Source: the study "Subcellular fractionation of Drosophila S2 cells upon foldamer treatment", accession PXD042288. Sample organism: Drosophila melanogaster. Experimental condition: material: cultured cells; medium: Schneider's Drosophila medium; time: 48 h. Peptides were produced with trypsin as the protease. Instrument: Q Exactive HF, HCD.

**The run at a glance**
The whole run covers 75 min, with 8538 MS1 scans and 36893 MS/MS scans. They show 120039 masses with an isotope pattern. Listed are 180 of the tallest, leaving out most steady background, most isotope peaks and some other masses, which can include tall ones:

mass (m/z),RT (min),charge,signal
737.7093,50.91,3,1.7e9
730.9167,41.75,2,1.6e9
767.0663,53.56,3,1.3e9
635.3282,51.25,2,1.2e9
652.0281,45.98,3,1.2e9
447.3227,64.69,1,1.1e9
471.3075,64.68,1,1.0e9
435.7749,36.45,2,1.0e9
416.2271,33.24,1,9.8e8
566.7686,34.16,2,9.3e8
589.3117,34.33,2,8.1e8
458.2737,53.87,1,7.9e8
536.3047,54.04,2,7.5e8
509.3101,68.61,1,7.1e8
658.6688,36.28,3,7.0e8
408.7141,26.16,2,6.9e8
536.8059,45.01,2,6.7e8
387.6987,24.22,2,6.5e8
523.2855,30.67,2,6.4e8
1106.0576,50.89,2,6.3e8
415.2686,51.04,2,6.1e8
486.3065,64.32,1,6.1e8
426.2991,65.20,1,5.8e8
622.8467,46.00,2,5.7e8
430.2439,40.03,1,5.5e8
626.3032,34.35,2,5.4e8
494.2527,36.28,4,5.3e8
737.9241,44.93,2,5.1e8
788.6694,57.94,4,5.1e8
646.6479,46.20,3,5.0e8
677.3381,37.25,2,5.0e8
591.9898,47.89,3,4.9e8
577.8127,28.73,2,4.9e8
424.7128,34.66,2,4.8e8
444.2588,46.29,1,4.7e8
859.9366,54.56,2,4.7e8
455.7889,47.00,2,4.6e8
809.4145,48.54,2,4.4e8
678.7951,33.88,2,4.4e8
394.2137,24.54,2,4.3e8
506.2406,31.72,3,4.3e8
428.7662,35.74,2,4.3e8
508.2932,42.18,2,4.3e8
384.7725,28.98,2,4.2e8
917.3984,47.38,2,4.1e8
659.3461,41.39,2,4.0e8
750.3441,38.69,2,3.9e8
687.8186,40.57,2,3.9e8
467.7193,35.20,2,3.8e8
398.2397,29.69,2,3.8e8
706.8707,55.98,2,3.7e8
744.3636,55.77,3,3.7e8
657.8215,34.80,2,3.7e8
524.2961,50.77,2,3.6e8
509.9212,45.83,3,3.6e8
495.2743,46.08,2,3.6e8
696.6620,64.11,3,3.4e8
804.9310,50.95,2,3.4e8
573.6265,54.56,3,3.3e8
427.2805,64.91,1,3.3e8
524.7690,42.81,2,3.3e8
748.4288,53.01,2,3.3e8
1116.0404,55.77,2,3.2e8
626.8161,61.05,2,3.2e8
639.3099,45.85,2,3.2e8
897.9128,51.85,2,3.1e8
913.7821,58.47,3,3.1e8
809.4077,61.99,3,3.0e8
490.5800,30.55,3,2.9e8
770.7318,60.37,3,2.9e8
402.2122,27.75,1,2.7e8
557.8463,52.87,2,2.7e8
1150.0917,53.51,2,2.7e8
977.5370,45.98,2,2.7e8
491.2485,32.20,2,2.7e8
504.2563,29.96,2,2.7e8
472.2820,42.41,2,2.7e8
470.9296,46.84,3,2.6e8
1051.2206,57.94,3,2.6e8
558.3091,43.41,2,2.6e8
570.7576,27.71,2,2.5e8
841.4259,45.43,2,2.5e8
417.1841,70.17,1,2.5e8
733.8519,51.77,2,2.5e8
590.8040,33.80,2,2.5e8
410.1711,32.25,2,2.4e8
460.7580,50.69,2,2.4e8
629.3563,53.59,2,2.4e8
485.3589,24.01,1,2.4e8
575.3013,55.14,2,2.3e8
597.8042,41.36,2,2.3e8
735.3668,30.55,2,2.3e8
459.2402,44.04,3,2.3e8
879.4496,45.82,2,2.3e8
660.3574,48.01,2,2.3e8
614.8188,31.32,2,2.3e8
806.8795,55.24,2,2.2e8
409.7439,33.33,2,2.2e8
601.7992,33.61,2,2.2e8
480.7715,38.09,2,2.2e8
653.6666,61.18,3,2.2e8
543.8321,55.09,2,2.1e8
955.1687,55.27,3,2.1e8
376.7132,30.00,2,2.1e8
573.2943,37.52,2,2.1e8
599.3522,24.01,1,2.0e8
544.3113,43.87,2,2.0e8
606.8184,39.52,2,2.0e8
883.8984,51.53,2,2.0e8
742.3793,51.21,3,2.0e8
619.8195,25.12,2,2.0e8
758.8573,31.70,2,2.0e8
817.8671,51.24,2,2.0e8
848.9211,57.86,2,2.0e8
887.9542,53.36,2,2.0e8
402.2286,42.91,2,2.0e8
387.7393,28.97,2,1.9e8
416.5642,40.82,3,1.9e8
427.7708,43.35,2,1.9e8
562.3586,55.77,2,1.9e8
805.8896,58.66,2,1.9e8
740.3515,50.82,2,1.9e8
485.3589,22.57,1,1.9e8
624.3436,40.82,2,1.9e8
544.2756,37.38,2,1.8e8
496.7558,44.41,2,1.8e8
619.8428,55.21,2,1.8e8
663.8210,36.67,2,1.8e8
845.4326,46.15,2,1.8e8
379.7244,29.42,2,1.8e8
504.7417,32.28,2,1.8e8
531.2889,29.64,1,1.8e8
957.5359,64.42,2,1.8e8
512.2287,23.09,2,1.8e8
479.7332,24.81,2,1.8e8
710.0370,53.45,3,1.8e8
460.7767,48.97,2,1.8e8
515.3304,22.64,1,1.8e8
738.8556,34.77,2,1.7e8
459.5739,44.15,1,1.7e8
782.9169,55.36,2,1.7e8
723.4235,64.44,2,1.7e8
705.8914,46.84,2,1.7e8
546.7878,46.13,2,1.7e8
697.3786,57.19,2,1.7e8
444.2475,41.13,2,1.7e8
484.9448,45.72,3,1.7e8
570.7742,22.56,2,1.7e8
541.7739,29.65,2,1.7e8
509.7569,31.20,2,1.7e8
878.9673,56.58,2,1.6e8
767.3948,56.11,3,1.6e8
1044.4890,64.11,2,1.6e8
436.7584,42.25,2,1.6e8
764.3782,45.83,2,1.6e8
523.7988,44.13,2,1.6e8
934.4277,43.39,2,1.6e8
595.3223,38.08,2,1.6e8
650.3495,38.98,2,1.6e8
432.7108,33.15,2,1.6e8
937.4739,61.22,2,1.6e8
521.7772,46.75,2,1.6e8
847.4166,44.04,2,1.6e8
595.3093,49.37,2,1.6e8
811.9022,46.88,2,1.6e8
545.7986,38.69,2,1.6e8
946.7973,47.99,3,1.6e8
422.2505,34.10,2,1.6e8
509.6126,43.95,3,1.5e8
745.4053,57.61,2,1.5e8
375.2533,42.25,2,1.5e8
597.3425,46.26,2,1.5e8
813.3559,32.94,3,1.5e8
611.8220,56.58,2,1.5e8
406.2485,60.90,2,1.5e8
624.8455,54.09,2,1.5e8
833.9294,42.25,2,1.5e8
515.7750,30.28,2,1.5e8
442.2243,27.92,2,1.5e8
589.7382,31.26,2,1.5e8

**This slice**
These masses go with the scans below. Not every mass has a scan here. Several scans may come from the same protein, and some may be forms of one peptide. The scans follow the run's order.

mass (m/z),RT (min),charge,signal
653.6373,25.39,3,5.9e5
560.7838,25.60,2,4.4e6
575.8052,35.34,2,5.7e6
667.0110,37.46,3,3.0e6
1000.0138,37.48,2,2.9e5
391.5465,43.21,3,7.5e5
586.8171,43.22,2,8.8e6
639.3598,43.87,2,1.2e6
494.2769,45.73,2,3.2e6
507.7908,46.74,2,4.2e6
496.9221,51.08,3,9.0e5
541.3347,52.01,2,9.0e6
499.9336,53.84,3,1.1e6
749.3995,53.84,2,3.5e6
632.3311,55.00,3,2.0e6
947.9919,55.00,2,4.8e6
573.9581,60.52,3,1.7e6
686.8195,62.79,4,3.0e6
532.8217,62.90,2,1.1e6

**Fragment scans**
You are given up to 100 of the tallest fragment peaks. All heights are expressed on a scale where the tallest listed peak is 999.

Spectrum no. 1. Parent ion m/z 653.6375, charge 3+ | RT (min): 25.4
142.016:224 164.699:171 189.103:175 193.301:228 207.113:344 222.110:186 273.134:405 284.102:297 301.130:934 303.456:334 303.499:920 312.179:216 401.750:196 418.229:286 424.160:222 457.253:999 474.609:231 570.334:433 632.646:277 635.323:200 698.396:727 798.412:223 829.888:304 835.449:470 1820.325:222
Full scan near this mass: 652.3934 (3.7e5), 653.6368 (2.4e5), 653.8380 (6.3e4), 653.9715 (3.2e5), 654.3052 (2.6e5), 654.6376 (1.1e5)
Assignments: y4 = 457.253; y5 +L = 570.334; y6 +Q = 698.396; y7 +H = 835.449; y7++ = 418.229; y15++ = 829.888; b2 +YH = 301.130; a2 = 273.134
Proposed peptide: YHM[+15.9949]QM[+15.9949]TGATAHQLPANR
Estimated probability: 90%
Close rivals: none
From: Pyridoxal-dependent decarboxylase domain-containing protein 1 (Dmel\CG1486, Q9VRG8)

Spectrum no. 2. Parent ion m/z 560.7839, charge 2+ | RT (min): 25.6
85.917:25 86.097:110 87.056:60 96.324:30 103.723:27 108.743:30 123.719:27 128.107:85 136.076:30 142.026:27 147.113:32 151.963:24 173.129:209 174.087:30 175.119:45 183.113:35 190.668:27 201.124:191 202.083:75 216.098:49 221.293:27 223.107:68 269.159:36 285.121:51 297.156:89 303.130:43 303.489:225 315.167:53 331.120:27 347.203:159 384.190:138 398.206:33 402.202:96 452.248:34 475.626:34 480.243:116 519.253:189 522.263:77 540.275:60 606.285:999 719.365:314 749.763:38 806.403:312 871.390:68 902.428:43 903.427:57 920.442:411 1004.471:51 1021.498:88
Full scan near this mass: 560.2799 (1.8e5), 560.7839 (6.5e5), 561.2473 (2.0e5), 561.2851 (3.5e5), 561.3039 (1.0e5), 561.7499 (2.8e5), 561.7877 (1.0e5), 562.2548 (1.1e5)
Assignments: y1 +R = 175.119; y3 +AT = 347.203; y5 +GD = 519.253; y6 +S = 606.285; y7 +I = 719.365; y8 +S = 806.403; y9 +N = 920.442; y10 +T = 1021.498; b2 +VT = 201.124; b3 +N = 315.167; b4 +S = 402.202; y9-H2O = 902.428; y9-NH3 = 903.427; y10-NH3 = 1004.471; b2-H2O = 183.113; b3-H2O = 297.156; b4-H2O = 384.190; a2 = 173.129; internal NS-CO = 174.087; internal NS = 202.083; internal TN = 216.098; internal TNS-H2O = 285.121; internal TNS = 303.130; L/I immonium = 86.097; N immonium = 87.056
Proposed peptide: VTNSISGDATR
Estimated probability: 99%
Close rivals: none
From: Pyridoxal-dependent decarboxylase domain-containing protein 1 (Dmel\CG1486, Q9VRG8)

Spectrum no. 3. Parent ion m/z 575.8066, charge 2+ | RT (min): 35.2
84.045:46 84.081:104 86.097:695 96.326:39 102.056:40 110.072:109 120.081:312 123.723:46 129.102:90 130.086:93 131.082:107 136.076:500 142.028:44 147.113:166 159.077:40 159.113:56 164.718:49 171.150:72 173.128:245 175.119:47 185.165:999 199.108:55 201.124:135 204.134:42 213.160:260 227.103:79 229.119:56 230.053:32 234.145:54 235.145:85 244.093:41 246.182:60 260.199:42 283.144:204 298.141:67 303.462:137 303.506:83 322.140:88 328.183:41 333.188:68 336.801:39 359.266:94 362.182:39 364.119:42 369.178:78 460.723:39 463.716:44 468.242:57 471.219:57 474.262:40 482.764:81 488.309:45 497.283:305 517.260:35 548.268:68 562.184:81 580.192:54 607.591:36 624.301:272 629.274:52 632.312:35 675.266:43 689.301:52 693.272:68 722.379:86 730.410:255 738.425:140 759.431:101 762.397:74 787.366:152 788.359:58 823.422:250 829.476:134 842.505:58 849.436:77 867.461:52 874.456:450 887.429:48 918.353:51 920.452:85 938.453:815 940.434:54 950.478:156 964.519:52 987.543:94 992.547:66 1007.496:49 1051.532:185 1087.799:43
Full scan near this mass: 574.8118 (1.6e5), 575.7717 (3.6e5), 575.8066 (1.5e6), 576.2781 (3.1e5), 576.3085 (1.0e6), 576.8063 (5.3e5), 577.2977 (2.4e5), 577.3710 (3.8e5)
Assignments: y1 +K = 147.113; y2 +V = 246.182; y3 +I = 359.266; y4 +E = 488.309; y6 +M[+15.9949]S = 722.379; y7 +T = 823.422; y8 +D = 938.453; y9 +L = 1051.532; b2 +VL = 213.160; b3 +D = 328.183; y1-H2O = 129.102; y1-NH3 = 130.086; y7-CH4SO = 759.431; y8-CH4SO = 874.456; y8-H2O = 920.452; y8-H2O++ = 460.723; y9-CH4SO = 987.543; y9-H2O++ = 517.260; b8-H2O = 887.429; a2 = 185.165; internal DTM[+15.9949] = 364.119; E-H2O immonium = 84.045; K-NH3 immonium = 84.081; L/I immonium = 86.097; E immonium = 102.056
Proposed peptide: VLDTM[+15.9949]SEIVK
Estimated probability: 99%
Close rivals: none
From: Pyridoxal-dependent decarboxylase domain-containing protein 1 (Dmel\CG1486, Q9VRG8)

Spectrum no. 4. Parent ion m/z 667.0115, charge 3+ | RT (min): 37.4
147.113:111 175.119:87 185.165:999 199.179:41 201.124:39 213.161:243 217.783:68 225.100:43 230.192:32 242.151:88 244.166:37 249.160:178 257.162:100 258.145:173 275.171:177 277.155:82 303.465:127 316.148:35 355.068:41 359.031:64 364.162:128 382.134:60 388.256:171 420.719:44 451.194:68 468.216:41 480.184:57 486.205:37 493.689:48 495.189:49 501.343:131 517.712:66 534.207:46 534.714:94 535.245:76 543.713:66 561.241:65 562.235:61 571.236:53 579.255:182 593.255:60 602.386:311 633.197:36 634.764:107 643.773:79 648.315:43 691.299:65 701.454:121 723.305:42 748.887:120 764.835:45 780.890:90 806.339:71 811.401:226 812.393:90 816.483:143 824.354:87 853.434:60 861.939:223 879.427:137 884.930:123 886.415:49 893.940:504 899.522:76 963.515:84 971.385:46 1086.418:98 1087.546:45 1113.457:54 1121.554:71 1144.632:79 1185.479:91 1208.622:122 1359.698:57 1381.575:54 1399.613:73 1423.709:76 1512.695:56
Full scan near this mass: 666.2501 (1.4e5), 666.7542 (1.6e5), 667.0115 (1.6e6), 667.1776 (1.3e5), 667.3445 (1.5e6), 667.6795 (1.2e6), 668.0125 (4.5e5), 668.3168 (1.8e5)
Assignments: y1 +K = 147.113; y2 +Q = 275.171; y3 +L = 388.256; y4 +L = 501.343; y5 +T = 602.386; y6 +V = 701.454; y7 +D = 816.483; y8 +M[+15.9949] = 963.515; y11 +SGT = 1208.622; y13 +SQ = 1423.709; y14++ +H = 780.890; y16++ +PE = 893.940; b2 +VI = 213.161; y2-H2O = 257.162; y2-NH3 = 258.145; y8-CH4SO = 899.522; y14-CH4SO++ = 748.887; y16-CH4SO++ = 861.939; y16-H2O++ = 884.930; a2 = 185.165; internal VT = 201.124; internal HS = 225.100; internal LQ = 242.151; internal DVT = 316.148; internal PEH = 364.162; internal PEHS = 451.194; internal PEHSQ = 579.255
Proposed peptide: VIPEHSQSGTM[+15.9949]DVTLLQK
Estimated probability: 99%
Close rivals: none
From: Pyridoxal-dependent decarboxylase domain-containing protein 1 (Dmel\CG1486, Q9VRG8)

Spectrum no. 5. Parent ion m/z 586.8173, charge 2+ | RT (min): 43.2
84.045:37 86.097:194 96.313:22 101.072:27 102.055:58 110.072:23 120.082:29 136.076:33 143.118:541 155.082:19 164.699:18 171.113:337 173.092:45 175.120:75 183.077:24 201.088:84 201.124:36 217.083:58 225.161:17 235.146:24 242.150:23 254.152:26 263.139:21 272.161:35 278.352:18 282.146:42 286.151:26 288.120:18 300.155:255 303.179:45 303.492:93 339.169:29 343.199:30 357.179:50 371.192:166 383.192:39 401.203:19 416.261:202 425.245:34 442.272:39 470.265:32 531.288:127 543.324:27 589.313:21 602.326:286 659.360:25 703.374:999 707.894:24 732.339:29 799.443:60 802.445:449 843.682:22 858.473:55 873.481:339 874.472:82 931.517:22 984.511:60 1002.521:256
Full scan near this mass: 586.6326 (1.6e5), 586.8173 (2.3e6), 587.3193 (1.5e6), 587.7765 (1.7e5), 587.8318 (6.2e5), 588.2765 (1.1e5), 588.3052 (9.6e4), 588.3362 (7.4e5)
Assignments: y1 +R = 175.120; y2 +Q = 303.179; y3 +L = 416.261; y4 +D = 531.288; y5 +A = 602.326; y6 +T = 703.374; y7 +V = 802.445; y8 +A = 873.481; y9 +E = 1002.521; b2 +GI = 171.113; b3 +E = 300.155; b4 +A = 371.192; b5 +V = 470.265; y2-NH3 = 286.151; y9-H2O = 984.511; b3-H2O = 282.146; a2 = 143.118; a3 = 272.161; a4 = 343.199; internal TA-H2O = 155.082; internal TA = 173.092; internal EA-H2O = 183.077; internal EA = 201.088; internal VT = 201.124; internal LQ = 242.150; internal TAD = 288.120; internal DLQ = 357.179; internal EAVT = 401.203; E-H2O immonium = 84.045; L/I immonium = 86.097; Q immonium = 101.072; E immonium = 102.055
Proposed peptide: GIEAVTADLQR
Estimated probability: 99%
Close rivals: none
From: Pyridoxal-dependent decarboxylase domain-containing protein 1 (Dmel\CG1486, Q9VRG8)

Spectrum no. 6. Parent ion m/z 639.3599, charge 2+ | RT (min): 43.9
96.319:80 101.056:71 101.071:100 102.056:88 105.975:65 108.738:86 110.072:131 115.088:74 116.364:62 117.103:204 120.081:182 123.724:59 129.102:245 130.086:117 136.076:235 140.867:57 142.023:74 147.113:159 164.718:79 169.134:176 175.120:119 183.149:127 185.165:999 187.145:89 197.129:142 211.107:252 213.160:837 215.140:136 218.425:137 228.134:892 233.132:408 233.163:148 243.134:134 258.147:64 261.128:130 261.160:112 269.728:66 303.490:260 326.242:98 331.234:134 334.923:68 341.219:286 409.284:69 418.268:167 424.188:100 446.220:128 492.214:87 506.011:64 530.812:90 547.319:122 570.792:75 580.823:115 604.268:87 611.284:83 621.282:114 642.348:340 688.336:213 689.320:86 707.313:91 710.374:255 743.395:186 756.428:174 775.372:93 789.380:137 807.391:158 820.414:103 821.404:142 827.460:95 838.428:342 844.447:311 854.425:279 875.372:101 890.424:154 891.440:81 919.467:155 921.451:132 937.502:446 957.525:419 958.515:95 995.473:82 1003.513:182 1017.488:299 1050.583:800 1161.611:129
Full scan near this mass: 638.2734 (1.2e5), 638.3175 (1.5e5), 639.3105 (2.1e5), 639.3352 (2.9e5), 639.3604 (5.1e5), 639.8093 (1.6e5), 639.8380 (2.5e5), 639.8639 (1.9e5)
Assignments: y1 +K = 147.113; y4 +GTL = 418.268; y6 +YE = 710.374; y7 +Q = 838.428; y8 +V = 937.502; y9 +L = 1050.583; b2 +VQ = 228.134; b3 +L = 341.219; y1-H2O = 129.102; y1-NH3 = 130.086; y7-H2O = 820.414; y7-NH3 = 821.404; y10-NH3 = 1161.611; y10-H2O++ = 580.823; b2-NH3 = 211.107; Q immonium = 101.071; E immonium = 102.056; Y immonium = 136.076
Proposed peptide: VQLVQYEGTLK
Estimated probability: 99%
Close rivals: none
From: FAD synthase (Flad1, Q9VYI5)
Looks chimeric with: M[+15.9949]LYSSSFDALK/2 at m/z 639.31, with b2 = 261.128; y3 = 331.234; b3 = 424.188; y8 = 854.425; y9 = 1017.488

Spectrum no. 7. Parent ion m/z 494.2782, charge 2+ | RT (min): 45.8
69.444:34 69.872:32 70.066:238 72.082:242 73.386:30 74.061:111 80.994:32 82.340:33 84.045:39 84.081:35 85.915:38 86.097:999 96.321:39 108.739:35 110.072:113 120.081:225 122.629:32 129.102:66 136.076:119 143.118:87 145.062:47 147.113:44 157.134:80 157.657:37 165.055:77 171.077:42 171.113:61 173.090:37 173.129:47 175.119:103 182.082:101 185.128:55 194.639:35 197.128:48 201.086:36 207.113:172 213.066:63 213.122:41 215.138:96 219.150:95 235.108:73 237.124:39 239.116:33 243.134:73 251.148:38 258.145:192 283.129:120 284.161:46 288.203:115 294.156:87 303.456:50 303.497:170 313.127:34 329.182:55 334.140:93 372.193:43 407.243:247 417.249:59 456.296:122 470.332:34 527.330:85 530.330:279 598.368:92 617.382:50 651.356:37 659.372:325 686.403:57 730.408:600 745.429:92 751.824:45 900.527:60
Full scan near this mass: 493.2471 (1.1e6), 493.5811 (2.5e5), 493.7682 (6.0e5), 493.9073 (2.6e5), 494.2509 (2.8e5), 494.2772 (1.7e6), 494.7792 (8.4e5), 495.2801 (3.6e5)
Assignments: y1 +R = 175.119; y2 +L = 288.203; y3 +E = 417.249; y4 +L = 530.330; y5 +E = 659.372; y6 +A = 730.408; b2 +SG = 145.062; b3 +L = 258.145; b4 +A = 329.182; E-H2O immonium = 84.045; L/I immonium = 86.097
Proposed peptide: SGLAELELR
Estimated probability: 99%
Close rivals: none
From: Pyridoxal-dependent decarboxylase domain-containing protein 1 (Dmel\CG1486, Q9VRG8)

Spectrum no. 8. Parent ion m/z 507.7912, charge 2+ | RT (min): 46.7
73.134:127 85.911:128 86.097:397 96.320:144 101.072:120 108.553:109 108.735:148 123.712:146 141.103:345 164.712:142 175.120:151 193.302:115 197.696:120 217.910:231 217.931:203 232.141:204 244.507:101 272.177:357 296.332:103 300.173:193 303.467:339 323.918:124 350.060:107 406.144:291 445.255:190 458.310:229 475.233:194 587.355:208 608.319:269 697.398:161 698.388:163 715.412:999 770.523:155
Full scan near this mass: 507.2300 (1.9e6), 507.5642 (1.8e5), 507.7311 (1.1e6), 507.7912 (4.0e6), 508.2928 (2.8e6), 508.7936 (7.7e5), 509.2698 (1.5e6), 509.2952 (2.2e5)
Assignments: y1 +R = 175.120; y4 +GIL = 458.310; y5 +E = 587.355; y6 +Q = 715.412; b2 +LW = 300.173; y6-H2O = 697.398; y6-NH3 = 698.388; a2 = 272.177; L/I immonium = 86.097; Q immonium = 101.072
Proposed peptide: LWQEGILR
Estimated probability: 99%
Close rivals: none
From: Pyridoxal-dependent decarboxylase domain-containing protein 1 (Dmel\CG1486, Q9VRG8)

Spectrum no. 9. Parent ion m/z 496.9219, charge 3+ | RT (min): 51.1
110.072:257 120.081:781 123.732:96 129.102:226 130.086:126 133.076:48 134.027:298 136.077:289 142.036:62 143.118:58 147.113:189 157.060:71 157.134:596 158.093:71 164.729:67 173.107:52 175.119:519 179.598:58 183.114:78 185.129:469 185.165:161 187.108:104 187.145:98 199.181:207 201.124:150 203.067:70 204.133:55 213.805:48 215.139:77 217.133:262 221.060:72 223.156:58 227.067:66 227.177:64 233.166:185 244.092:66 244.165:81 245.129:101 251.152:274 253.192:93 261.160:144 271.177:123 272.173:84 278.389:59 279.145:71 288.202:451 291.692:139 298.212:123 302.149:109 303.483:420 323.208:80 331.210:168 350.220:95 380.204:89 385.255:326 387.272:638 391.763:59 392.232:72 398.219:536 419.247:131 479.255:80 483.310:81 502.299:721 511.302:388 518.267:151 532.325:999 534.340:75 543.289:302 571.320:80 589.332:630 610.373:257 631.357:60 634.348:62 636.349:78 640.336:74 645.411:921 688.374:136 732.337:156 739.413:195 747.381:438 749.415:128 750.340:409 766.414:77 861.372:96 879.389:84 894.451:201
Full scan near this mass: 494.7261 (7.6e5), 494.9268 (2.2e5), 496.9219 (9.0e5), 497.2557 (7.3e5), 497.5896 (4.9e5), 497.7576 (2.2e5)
Assignments: y1 +R = 175.119; y2 +L = 288.202; y3 +V = 387.272; y4 +D = 502.299; y5 +S = 589.332; y6 +C[+58.0055] = 750.340; y7 +E = 879.389; b2 +FI = 261.160; b3 +H = 398.219; b4 +L = 511.302; b5 +V = 610.373; b6 +E = 739.413; y1-NH3 = 158.093; y2-NH3 = 271.177; y5-H2O = 571.320; y6-H2O = 732.337; y7-H2O = 861.372; b3-H2O = 380.204; a2 = 233.166; a4 = 483.310; internal HLV = 350.220; H immonium = 110.072; F immonium = 120.081
Proposed peptide: FIHLVEC[+58.0055]SDVLR
Estimated probability: 90%
Close rivals: none
From: Pyridoxal-dependent decarboxylase domain-containing protein 1 (Dmel\CG1486, Q9VRG8)

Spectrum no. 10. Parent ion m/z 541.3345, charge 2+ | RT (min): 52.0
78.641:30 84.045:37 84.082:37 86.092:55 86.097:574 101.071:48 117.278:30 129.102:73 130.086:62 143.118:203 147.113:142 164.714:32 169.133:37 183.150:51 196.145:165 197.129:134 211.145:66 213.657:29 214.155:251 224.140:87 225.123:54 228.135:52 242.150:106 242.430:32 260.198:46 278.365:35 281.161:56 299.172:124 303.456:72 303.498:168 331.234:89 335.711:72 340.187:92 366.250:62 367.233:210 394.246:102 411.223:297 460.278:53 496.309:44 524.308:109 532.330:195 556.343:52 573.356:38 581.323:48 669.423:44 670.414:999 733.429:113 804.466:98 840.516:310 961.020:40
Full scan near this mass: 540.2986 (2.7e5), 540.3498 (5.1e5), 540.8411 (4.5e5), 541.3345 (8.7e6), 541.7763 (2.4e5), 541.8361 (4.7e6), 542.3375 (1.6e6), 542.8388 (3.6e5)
Assignments: y1 +K = 147.113; y2 +I = 260.198; y3 +A = 331.234; y4 +E = 460.278; y5 +L = 573.356; y6 +P = 670.414; y6++ = 335.711; y8 +GI = 840.516; b2 +QL = 242.150; b3 +G = 299.172; y1-H2O = 129.102; y1-NH3 = 130.086; b2-H2O = 224.140; b2-NH3 = 225.123; b3-H2O = 281.161; b4-H2O = 394.246; b7-H2O = 733.429; b8-H2O = 804.466; a1 = 101.071; a2 = 214.155; precursor-H2O++ = 532.330; internal IP-CO = 183.150; internal IP = 211.145; internal PLE = 340.187; internal PLEA = 411.223; internal PLEAI = 524.308; E-H2O immonium = 84.045; K-NH3 immonium = 84.082; L/I immonium = 86.097
Proposed peptide: QLGIPLEAIK
Estimated probability: 99%
Close rivals: none
From: Pyridoxal-dependent decarboxylase domain-containing protein 1 (Dmel\CG1486, Q9VRG8)

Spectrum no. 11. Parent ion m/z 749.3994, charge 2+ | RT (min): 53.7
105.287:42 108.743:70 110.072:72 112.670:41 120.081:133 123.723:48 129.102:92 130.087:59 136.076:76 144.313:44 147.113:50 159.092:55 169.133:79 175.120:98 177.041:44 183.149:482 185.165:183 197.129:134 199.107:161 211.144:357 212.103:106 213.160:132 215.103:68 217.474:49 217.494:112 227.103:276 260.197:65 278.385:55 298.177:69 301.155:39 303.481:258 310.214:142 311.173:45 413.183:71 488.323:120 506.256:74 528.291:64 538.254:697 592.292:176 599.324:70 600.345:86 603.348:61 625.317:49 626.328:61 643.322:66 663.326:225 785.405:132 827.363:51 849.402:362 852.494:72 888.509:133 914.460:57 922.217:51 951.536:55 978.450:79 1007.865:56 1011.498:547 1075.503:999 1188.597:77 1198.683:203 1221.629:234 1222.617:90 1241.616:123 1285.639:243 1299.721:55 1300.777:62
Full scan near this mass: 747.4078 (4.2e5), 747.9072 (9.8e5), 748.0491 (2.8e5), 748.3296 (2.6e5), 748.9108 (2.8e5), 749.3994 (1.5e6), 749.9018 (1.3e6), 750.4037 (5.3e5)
Assignments: y1 +R = 175.120; y6 = 592.292; y7 +A = 663.326; y8 +W = 849.402; y9 +E = 978.450; y10 +P = 1075.503; y10++ = 538.254; y11 +L = 1188.597; y12 +P = 1285.639; y12++ = 643.322; b2 +LV = 213.160; b3 +P = 310.214; y6-CH4SO = 528.291; y7-CH4SO = 599.324; y8-CH4SO = 785.405; y10-CH4SO = 1011.498; y10-CH4SO++ = 506.256; b8-H2O = 888.509; a2 = 185.165; internal PEW = 413.183; W immonium = 159.092
Proposed peptide: LVPLPEWAGM[+15.9949]GGVR
Estimated probability: 99%
Close rivals: none
From: Pyridoxal-dependent decarboxylase domain-containing protein 1 (Dmel\CG1486, Q9VRG8)
Looks chimeric with: VPTPNVSVVDLTVR/2 at m/z 748.43, with b2 = 197.129; b3 = 298.177; y4 = 488.323; y5 = 603.348; y11 = 1198.683

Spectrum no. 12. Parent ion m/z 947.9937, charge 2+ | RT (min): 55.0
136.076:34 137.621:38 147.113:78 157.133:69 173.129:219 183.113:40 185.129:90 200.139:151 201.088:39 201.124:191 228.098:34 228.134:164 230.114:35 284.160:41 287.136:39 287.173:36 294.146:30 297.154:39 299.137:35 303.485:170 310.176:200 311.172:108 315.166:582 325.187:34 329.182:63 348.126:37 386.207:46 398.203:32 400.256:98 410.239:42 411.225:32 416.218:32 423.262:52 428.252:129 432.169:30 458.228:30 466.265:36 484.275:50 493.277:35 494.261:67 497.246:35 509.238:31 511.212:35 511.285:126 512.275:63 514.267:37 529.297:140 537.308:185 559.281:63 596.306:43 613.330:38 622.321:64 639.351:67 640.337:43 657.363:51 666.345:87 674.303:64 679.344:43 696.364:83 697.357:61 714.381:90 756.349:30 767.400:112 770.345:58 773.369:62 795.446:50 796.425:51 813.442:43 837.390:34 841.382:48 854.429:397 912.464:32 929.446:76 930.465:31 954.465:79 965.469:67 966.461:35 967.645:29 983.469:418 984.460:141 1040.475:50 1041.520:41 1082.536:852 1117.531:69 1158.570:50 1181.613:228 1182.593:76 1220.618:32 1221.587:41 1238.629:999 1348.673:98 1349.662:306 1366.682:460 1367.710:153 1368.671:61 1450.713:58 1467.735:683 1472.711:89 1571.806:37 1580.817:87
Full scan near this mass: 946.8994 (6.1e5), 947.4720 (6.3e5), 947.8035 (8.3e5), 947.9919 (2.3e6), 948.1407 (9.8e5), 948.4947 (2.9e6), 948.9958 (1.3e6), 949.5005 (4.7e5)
Assignments: y1 +K = 147.113; y2 +Y = 310.176; y3 +I = 423.262; y4 +N = 537.308; y5 +E = 666.345; y6 +T = 767.400; y7 +S = 854.429; y8 +E = 983.469; y9 +V = 1082.536; y10 +V = 1181.613; y11 +G = 1238.629; y12 +Q = 1366.682; y13 +T = 1467.735; y14 +L = 1580.817; b2 +SL = 201.124; b3 +N = 315.166; b4 +L = 428.252; b5 +T = 529.297; b6 +Q = 657.363; b7 +G = 714.381; b8 +V = 813.442; b14 = 1472.711; y7-NH3 = 837.390; y8-H2O = 965.469; y8-NH3 = 966.461; y11-H2O = 1220.618; y11-NH3 = 1221.587; y12-H2O = 1348.673; y12-NH3 = 1349.662; y13-NH3 = 1450.713; b2-H2O = 183.113; b3-H2O = 297.154; b4-H2O = 410.239; b4-NH3 = 411.225; b5-H2O = 511.285; b5-NH3 = 512.275; b6-H2O = 639.351; b6-NH3 = 640.337; b7-H2O = 696.364; b7-NH3 = 697.357; b8-H2O = 795.446; b8-NH3 = 796.425; a2 = 173.129; a3 = 287.173; a4 = 400.256; internal LN-CO = 200.139; internal LN = 228.134; internal TQ = 230.114; internal TQG = 287.136; internal NLT-H2O = 311.172; internal NLT = 329.182; internal TQGV = 386.207; internal TENI = 458.228; Y immonium = 136.076
Proposed peptide: SLNLTQGVVESTENIYK
Estimated probability: 99%
Close rivals: none
From: Pyridoxal-dependent decarboxylase domain-containing protein 1 (Dmel\CG1486, Q9VRG8)

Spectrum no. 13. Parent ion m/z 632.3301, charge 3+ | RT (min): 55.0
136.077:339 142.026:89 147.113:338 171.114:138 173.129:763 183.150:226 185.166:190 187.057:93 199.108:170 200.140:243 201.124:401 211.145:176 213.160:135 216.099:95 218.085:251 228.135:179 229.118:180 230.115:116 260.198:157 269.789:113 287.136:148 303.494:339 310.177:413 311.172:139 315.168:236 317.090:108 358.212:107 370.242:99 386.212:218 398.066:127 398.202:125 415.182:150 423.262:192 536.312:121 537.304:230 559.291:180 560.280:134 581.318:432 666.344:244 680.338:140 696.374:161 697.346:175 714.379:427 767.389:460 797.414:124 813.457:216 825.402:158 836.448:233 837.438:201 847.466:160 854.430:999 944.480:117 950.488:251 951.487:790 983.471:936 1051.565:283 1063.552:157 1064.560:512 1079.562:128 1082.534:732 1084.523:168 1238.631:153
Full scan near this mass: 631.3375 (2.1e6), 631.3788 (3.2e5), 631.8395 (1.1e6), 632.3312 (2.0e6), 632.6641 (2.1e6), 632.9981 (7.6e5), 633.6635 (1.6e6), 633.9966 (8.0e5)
The same neutral mass as scan 12, at another charge and at about the same time. The peaks in common include that scan's y3, y4, y5, y6, y7, y8, y9 and y11.
Assignments: y1 +K = 147.113; y2 +Y = 310.177; y3 +I = 423.262; y4 +N = 537.304; y5 +E = 666.344; y6 +T = 767.389; y7 +S = 854.430; y8 +E = 983.471; y9 +V = 1082.534; y11 +GV = 1238.631; b2 +SL = 201.124; b3 +N = 315.168; b7 = 714.379; b8 +V = 813.457; b7-H2O = 696.374; b7-NH3 = 697.346; a2 = 173.129; internal LN-CO = 200.140; internal LN = 228.135; internal VE = 229.118; internal TQ = 230.115; internal TQG = 287.136; Y immonium = 136.077
Proposed peptide: SLNLTQGVVESTENIYK
Estimated probability: 99%
Close rivals: none
From: Pyridoxal-dependent decarboxylase domain-containing protein 1 (Dmel\CG1486, Q9VRG8)

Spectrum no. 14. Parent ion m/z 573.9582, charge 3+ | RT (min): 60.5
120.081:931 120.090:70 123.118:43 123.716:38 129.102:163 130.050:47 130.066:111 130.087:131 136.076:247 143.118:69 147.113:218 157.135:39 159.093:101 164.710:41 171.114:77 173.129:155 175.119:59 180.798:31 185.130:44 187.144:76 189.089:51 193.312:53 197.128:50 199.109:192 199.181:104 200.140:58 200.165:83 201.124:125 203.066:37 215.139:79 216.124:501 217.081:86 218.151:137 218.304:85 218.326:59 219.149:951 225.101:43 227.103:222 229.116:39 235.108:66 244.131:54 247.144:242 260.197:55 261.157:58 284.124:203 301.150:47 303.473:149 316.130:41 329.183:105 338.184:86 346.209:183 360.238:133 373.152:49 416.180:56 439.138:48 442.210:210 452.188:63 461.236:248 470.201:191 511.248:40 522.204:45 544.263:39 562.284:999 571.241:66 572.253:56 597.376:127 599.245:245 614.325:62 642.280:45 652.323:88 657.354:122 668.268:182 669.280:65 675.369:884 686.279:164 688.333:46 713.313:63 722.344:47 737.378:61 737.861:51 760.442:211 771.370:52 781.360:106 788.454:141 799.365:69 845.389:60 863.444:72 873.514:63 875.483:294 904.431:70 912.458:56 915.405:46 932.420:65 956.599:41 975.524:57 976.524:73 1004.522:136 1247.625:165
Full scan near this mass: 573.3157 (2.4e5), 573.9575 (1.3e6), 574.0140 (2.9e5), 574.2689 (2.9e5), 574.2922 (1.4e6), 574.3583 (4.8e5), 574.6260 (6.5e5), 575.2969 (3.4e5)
Assignments: y1 +K = 147.113; y2 +A = 218.151; y3 +Q = 346.209; y4 +D = 461.236; y5 +T = 562.284; y6 +L = 675.369; y6++ = 338.184; y7 +L = 788.454; y8 +S = 875.483; y9 +E = 1004.522; y11 +GW = 1247.625; y13++ +PE = 737.378; b2 +FV = 247.144; b7 = 845.389; b8 +S = 932.420; y1-H2O = 129.102; y1-NH3 = 130.087; y2-H2O = 200.140; y2-NH3 = 201.124; y3-NH3 = 329.183; y6-H2O = 657.354; a2 = 219.149; internal LT-CO = 187.144; internal ES-CO = 189.089; internal VP = 197.128; internal PE-CO = 199.109; internal LT = 215.139; internal ES = 217.081; internal PE = 227.103; internal PEG = 284.124; internal WE = 316.130; internal EGW = 373.152; internal TDQA = 416.180; internal PEGW = 470.201; internal PEGWE = 599.245; internal PEGWES = 686.279; F immonium = 120.081; W immonium = 159.093
Proposed peptide: FVPEGWESLLTDQAK
Estimated probability: 99%
Close rivals: none
From: Pyridoxal-dependent decarboxylase domain-containing protein 1 (Dmel\CG1486, Q9VRG8)

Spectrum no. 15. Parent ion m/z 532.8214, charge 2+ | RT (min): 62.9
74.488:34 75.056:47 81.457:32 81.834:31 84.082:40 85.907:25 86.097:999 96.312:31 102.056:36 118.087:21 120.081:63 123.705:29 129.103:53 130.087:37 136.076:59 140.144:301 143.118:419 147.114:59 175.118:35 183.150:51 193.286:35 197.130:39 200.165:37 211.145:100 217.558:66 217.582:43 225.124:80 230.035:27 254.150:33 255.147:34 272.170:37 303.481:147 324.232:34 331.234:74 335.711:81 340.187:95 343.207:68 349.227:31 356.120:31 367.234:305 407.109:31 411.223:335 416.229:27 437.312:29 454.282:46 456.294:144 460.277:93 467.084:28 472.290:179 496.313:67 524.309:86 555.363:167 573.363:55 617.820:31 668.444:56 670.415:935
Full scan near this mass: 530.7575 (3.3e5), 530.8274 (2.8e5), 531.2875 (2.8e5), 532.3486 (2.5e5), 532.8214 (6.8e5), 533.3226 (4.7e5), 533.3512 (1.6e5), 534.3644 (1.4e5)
Against scan 10, this peptide measures about 17.03 Da lighter. Shared peaks include that scan's y1, y3, y4, y5, y6 and y6++. Shifted by that mass: that scan's b2 to 225.124.
Assignments: y1 +K = 147.114; y3 +AI = 331.234; y4 +E = 460.277; y5 +L = 573.363; y6 +P = 670.415; y6++ = 335.711; b2 +[-17.0265]-QL = 225.124; y1-H2O = 129.103; y1-NH3 = 130.087; a2 = 197.130; a3 = 254.150; precursor-NH3++ = 524.309; internal IP-CO = 183.150; internal IP = 211.145; internal IPL = 324.232; internal PLE = 340.187; internal PLEA = 411.223; K-NH3 immonium = 84.082; L/I immonium = 86.097; E immonium = 102.056
Proposed peptide: [-17.0265]-QLGIPLEAIK
Estimated probability: 99%
Close rivals: none
From: Pyridoxal-dependent decarboxylase domain-containing protein 1 (Dmel\CG1486, Q9VRG8)

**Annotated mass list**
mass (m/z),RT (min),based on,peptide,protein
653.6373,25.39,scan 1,YHM[+15.9949]QM[+15.9949]TGATAHQLPANR,Pyridoxal-dependent decarboxylase domain-containing protein 1 (Q9VRG8)
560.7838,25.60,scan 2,VTNSISGDATR,Pyridoxal-dependent decarboxylase domain-containing protein 1 (Q9VRG8)
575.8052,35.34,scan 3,VLDTM[+15.9949]SEIVK,Pyridoxal-dependent decarboxylase domain-containing protein 1 (Q9VRG8)
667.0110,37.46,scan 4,VIPEHSQSGTM[+15.9949]DVTLLQK,Pyridoxal-dependent decarboxylase domain-containing protein 1 (Q9VRG8)
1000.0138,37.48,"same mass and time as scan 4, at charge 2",VIPEHSQSGTM[+15.9949]DVTLLQK,Pyridoxal-dependent decarboxylase domain-containing protein 1 (Q9VRG8)
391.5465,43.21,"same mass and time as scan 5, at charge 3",GIEAVTADLQR,Pyridoxal-dependent decarboxylase domain-containing protein 1 (Q9VRG8)
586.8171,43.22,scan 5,GIEAVTADLQR,Pyridoxal-dependent decarboxylase domain-containing protein 1 (Q9VRG8)
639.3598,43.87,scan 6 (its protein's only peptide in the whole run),VQLVQYEGTLK,Flad1 (rests on one peptide)
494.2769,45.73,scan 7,SGLAELELR,Pyridoxal-dependent decarboxylase domain-containing protein 1 (Q9VRG8)
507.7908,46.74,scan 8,LWQEGILR,Pyridoxal-dependent decarboxylase domain-containing protein 1 (Q9VRG8)
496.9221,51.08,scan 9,FIHLVEC[+58.0055]SDVLR,Pyridoxal-dependent decarboxylase domain-containing protein 1 (Q9VRG8)
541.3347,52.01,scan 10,QLGIPLEAIK,Pyridoxal-dependent decarboxylase domain-containing protein 1 (Q9VRG8)
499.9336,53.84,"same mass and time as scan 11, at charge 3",LVPLPEWAGM[+15.9949]GGVR,Pyridoxal-dependent decarboxylase domain-containing protein 1 (Q9VRG8)
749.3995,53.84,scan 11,LVPLPEWAGM[+15.9949]GGVR,Pyridoxal-dependent decarboxylase domain-containing protein 1 (Q9VRG8)
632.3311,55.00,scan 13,SLNLTQGVVESTENIYK,Pyridoxal-dependent decarboxylase domain-containing protein 1 (Q9VRG8)
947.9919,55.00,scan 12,SLNLTQGVVESTENIYK,Pyridoxal-dependent decarboxylase domain-containing protein 1 (Q9VRG8)
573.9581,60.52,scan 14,FVPEGWESLLTDQAK,Pyridoxal-dependent decarboxylase domain-containing protein 1 (Q9VRG8)
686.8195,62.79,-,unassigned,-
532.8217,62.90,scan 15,[-17.0265]-QLGIPLEAIK,Pyridoxal-dependent decarboxylase domain-containing protein 1 (Q9VRG8)

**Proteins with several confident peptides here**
- Scans 1, 2, 3, 4, 5, 7, 8, 9, 10, 11, 12, 13, 14 and 15: 12 peptides of Pyridoxal-dependent decarboxylase domain-containing protein 1 (Dmel\CG1486, Q9VRG8). These scans cover residues 40-48, 149-159, 227-254, 560-600, 664-673, 675-685, 691-698 and 723-756 of its 852 residues.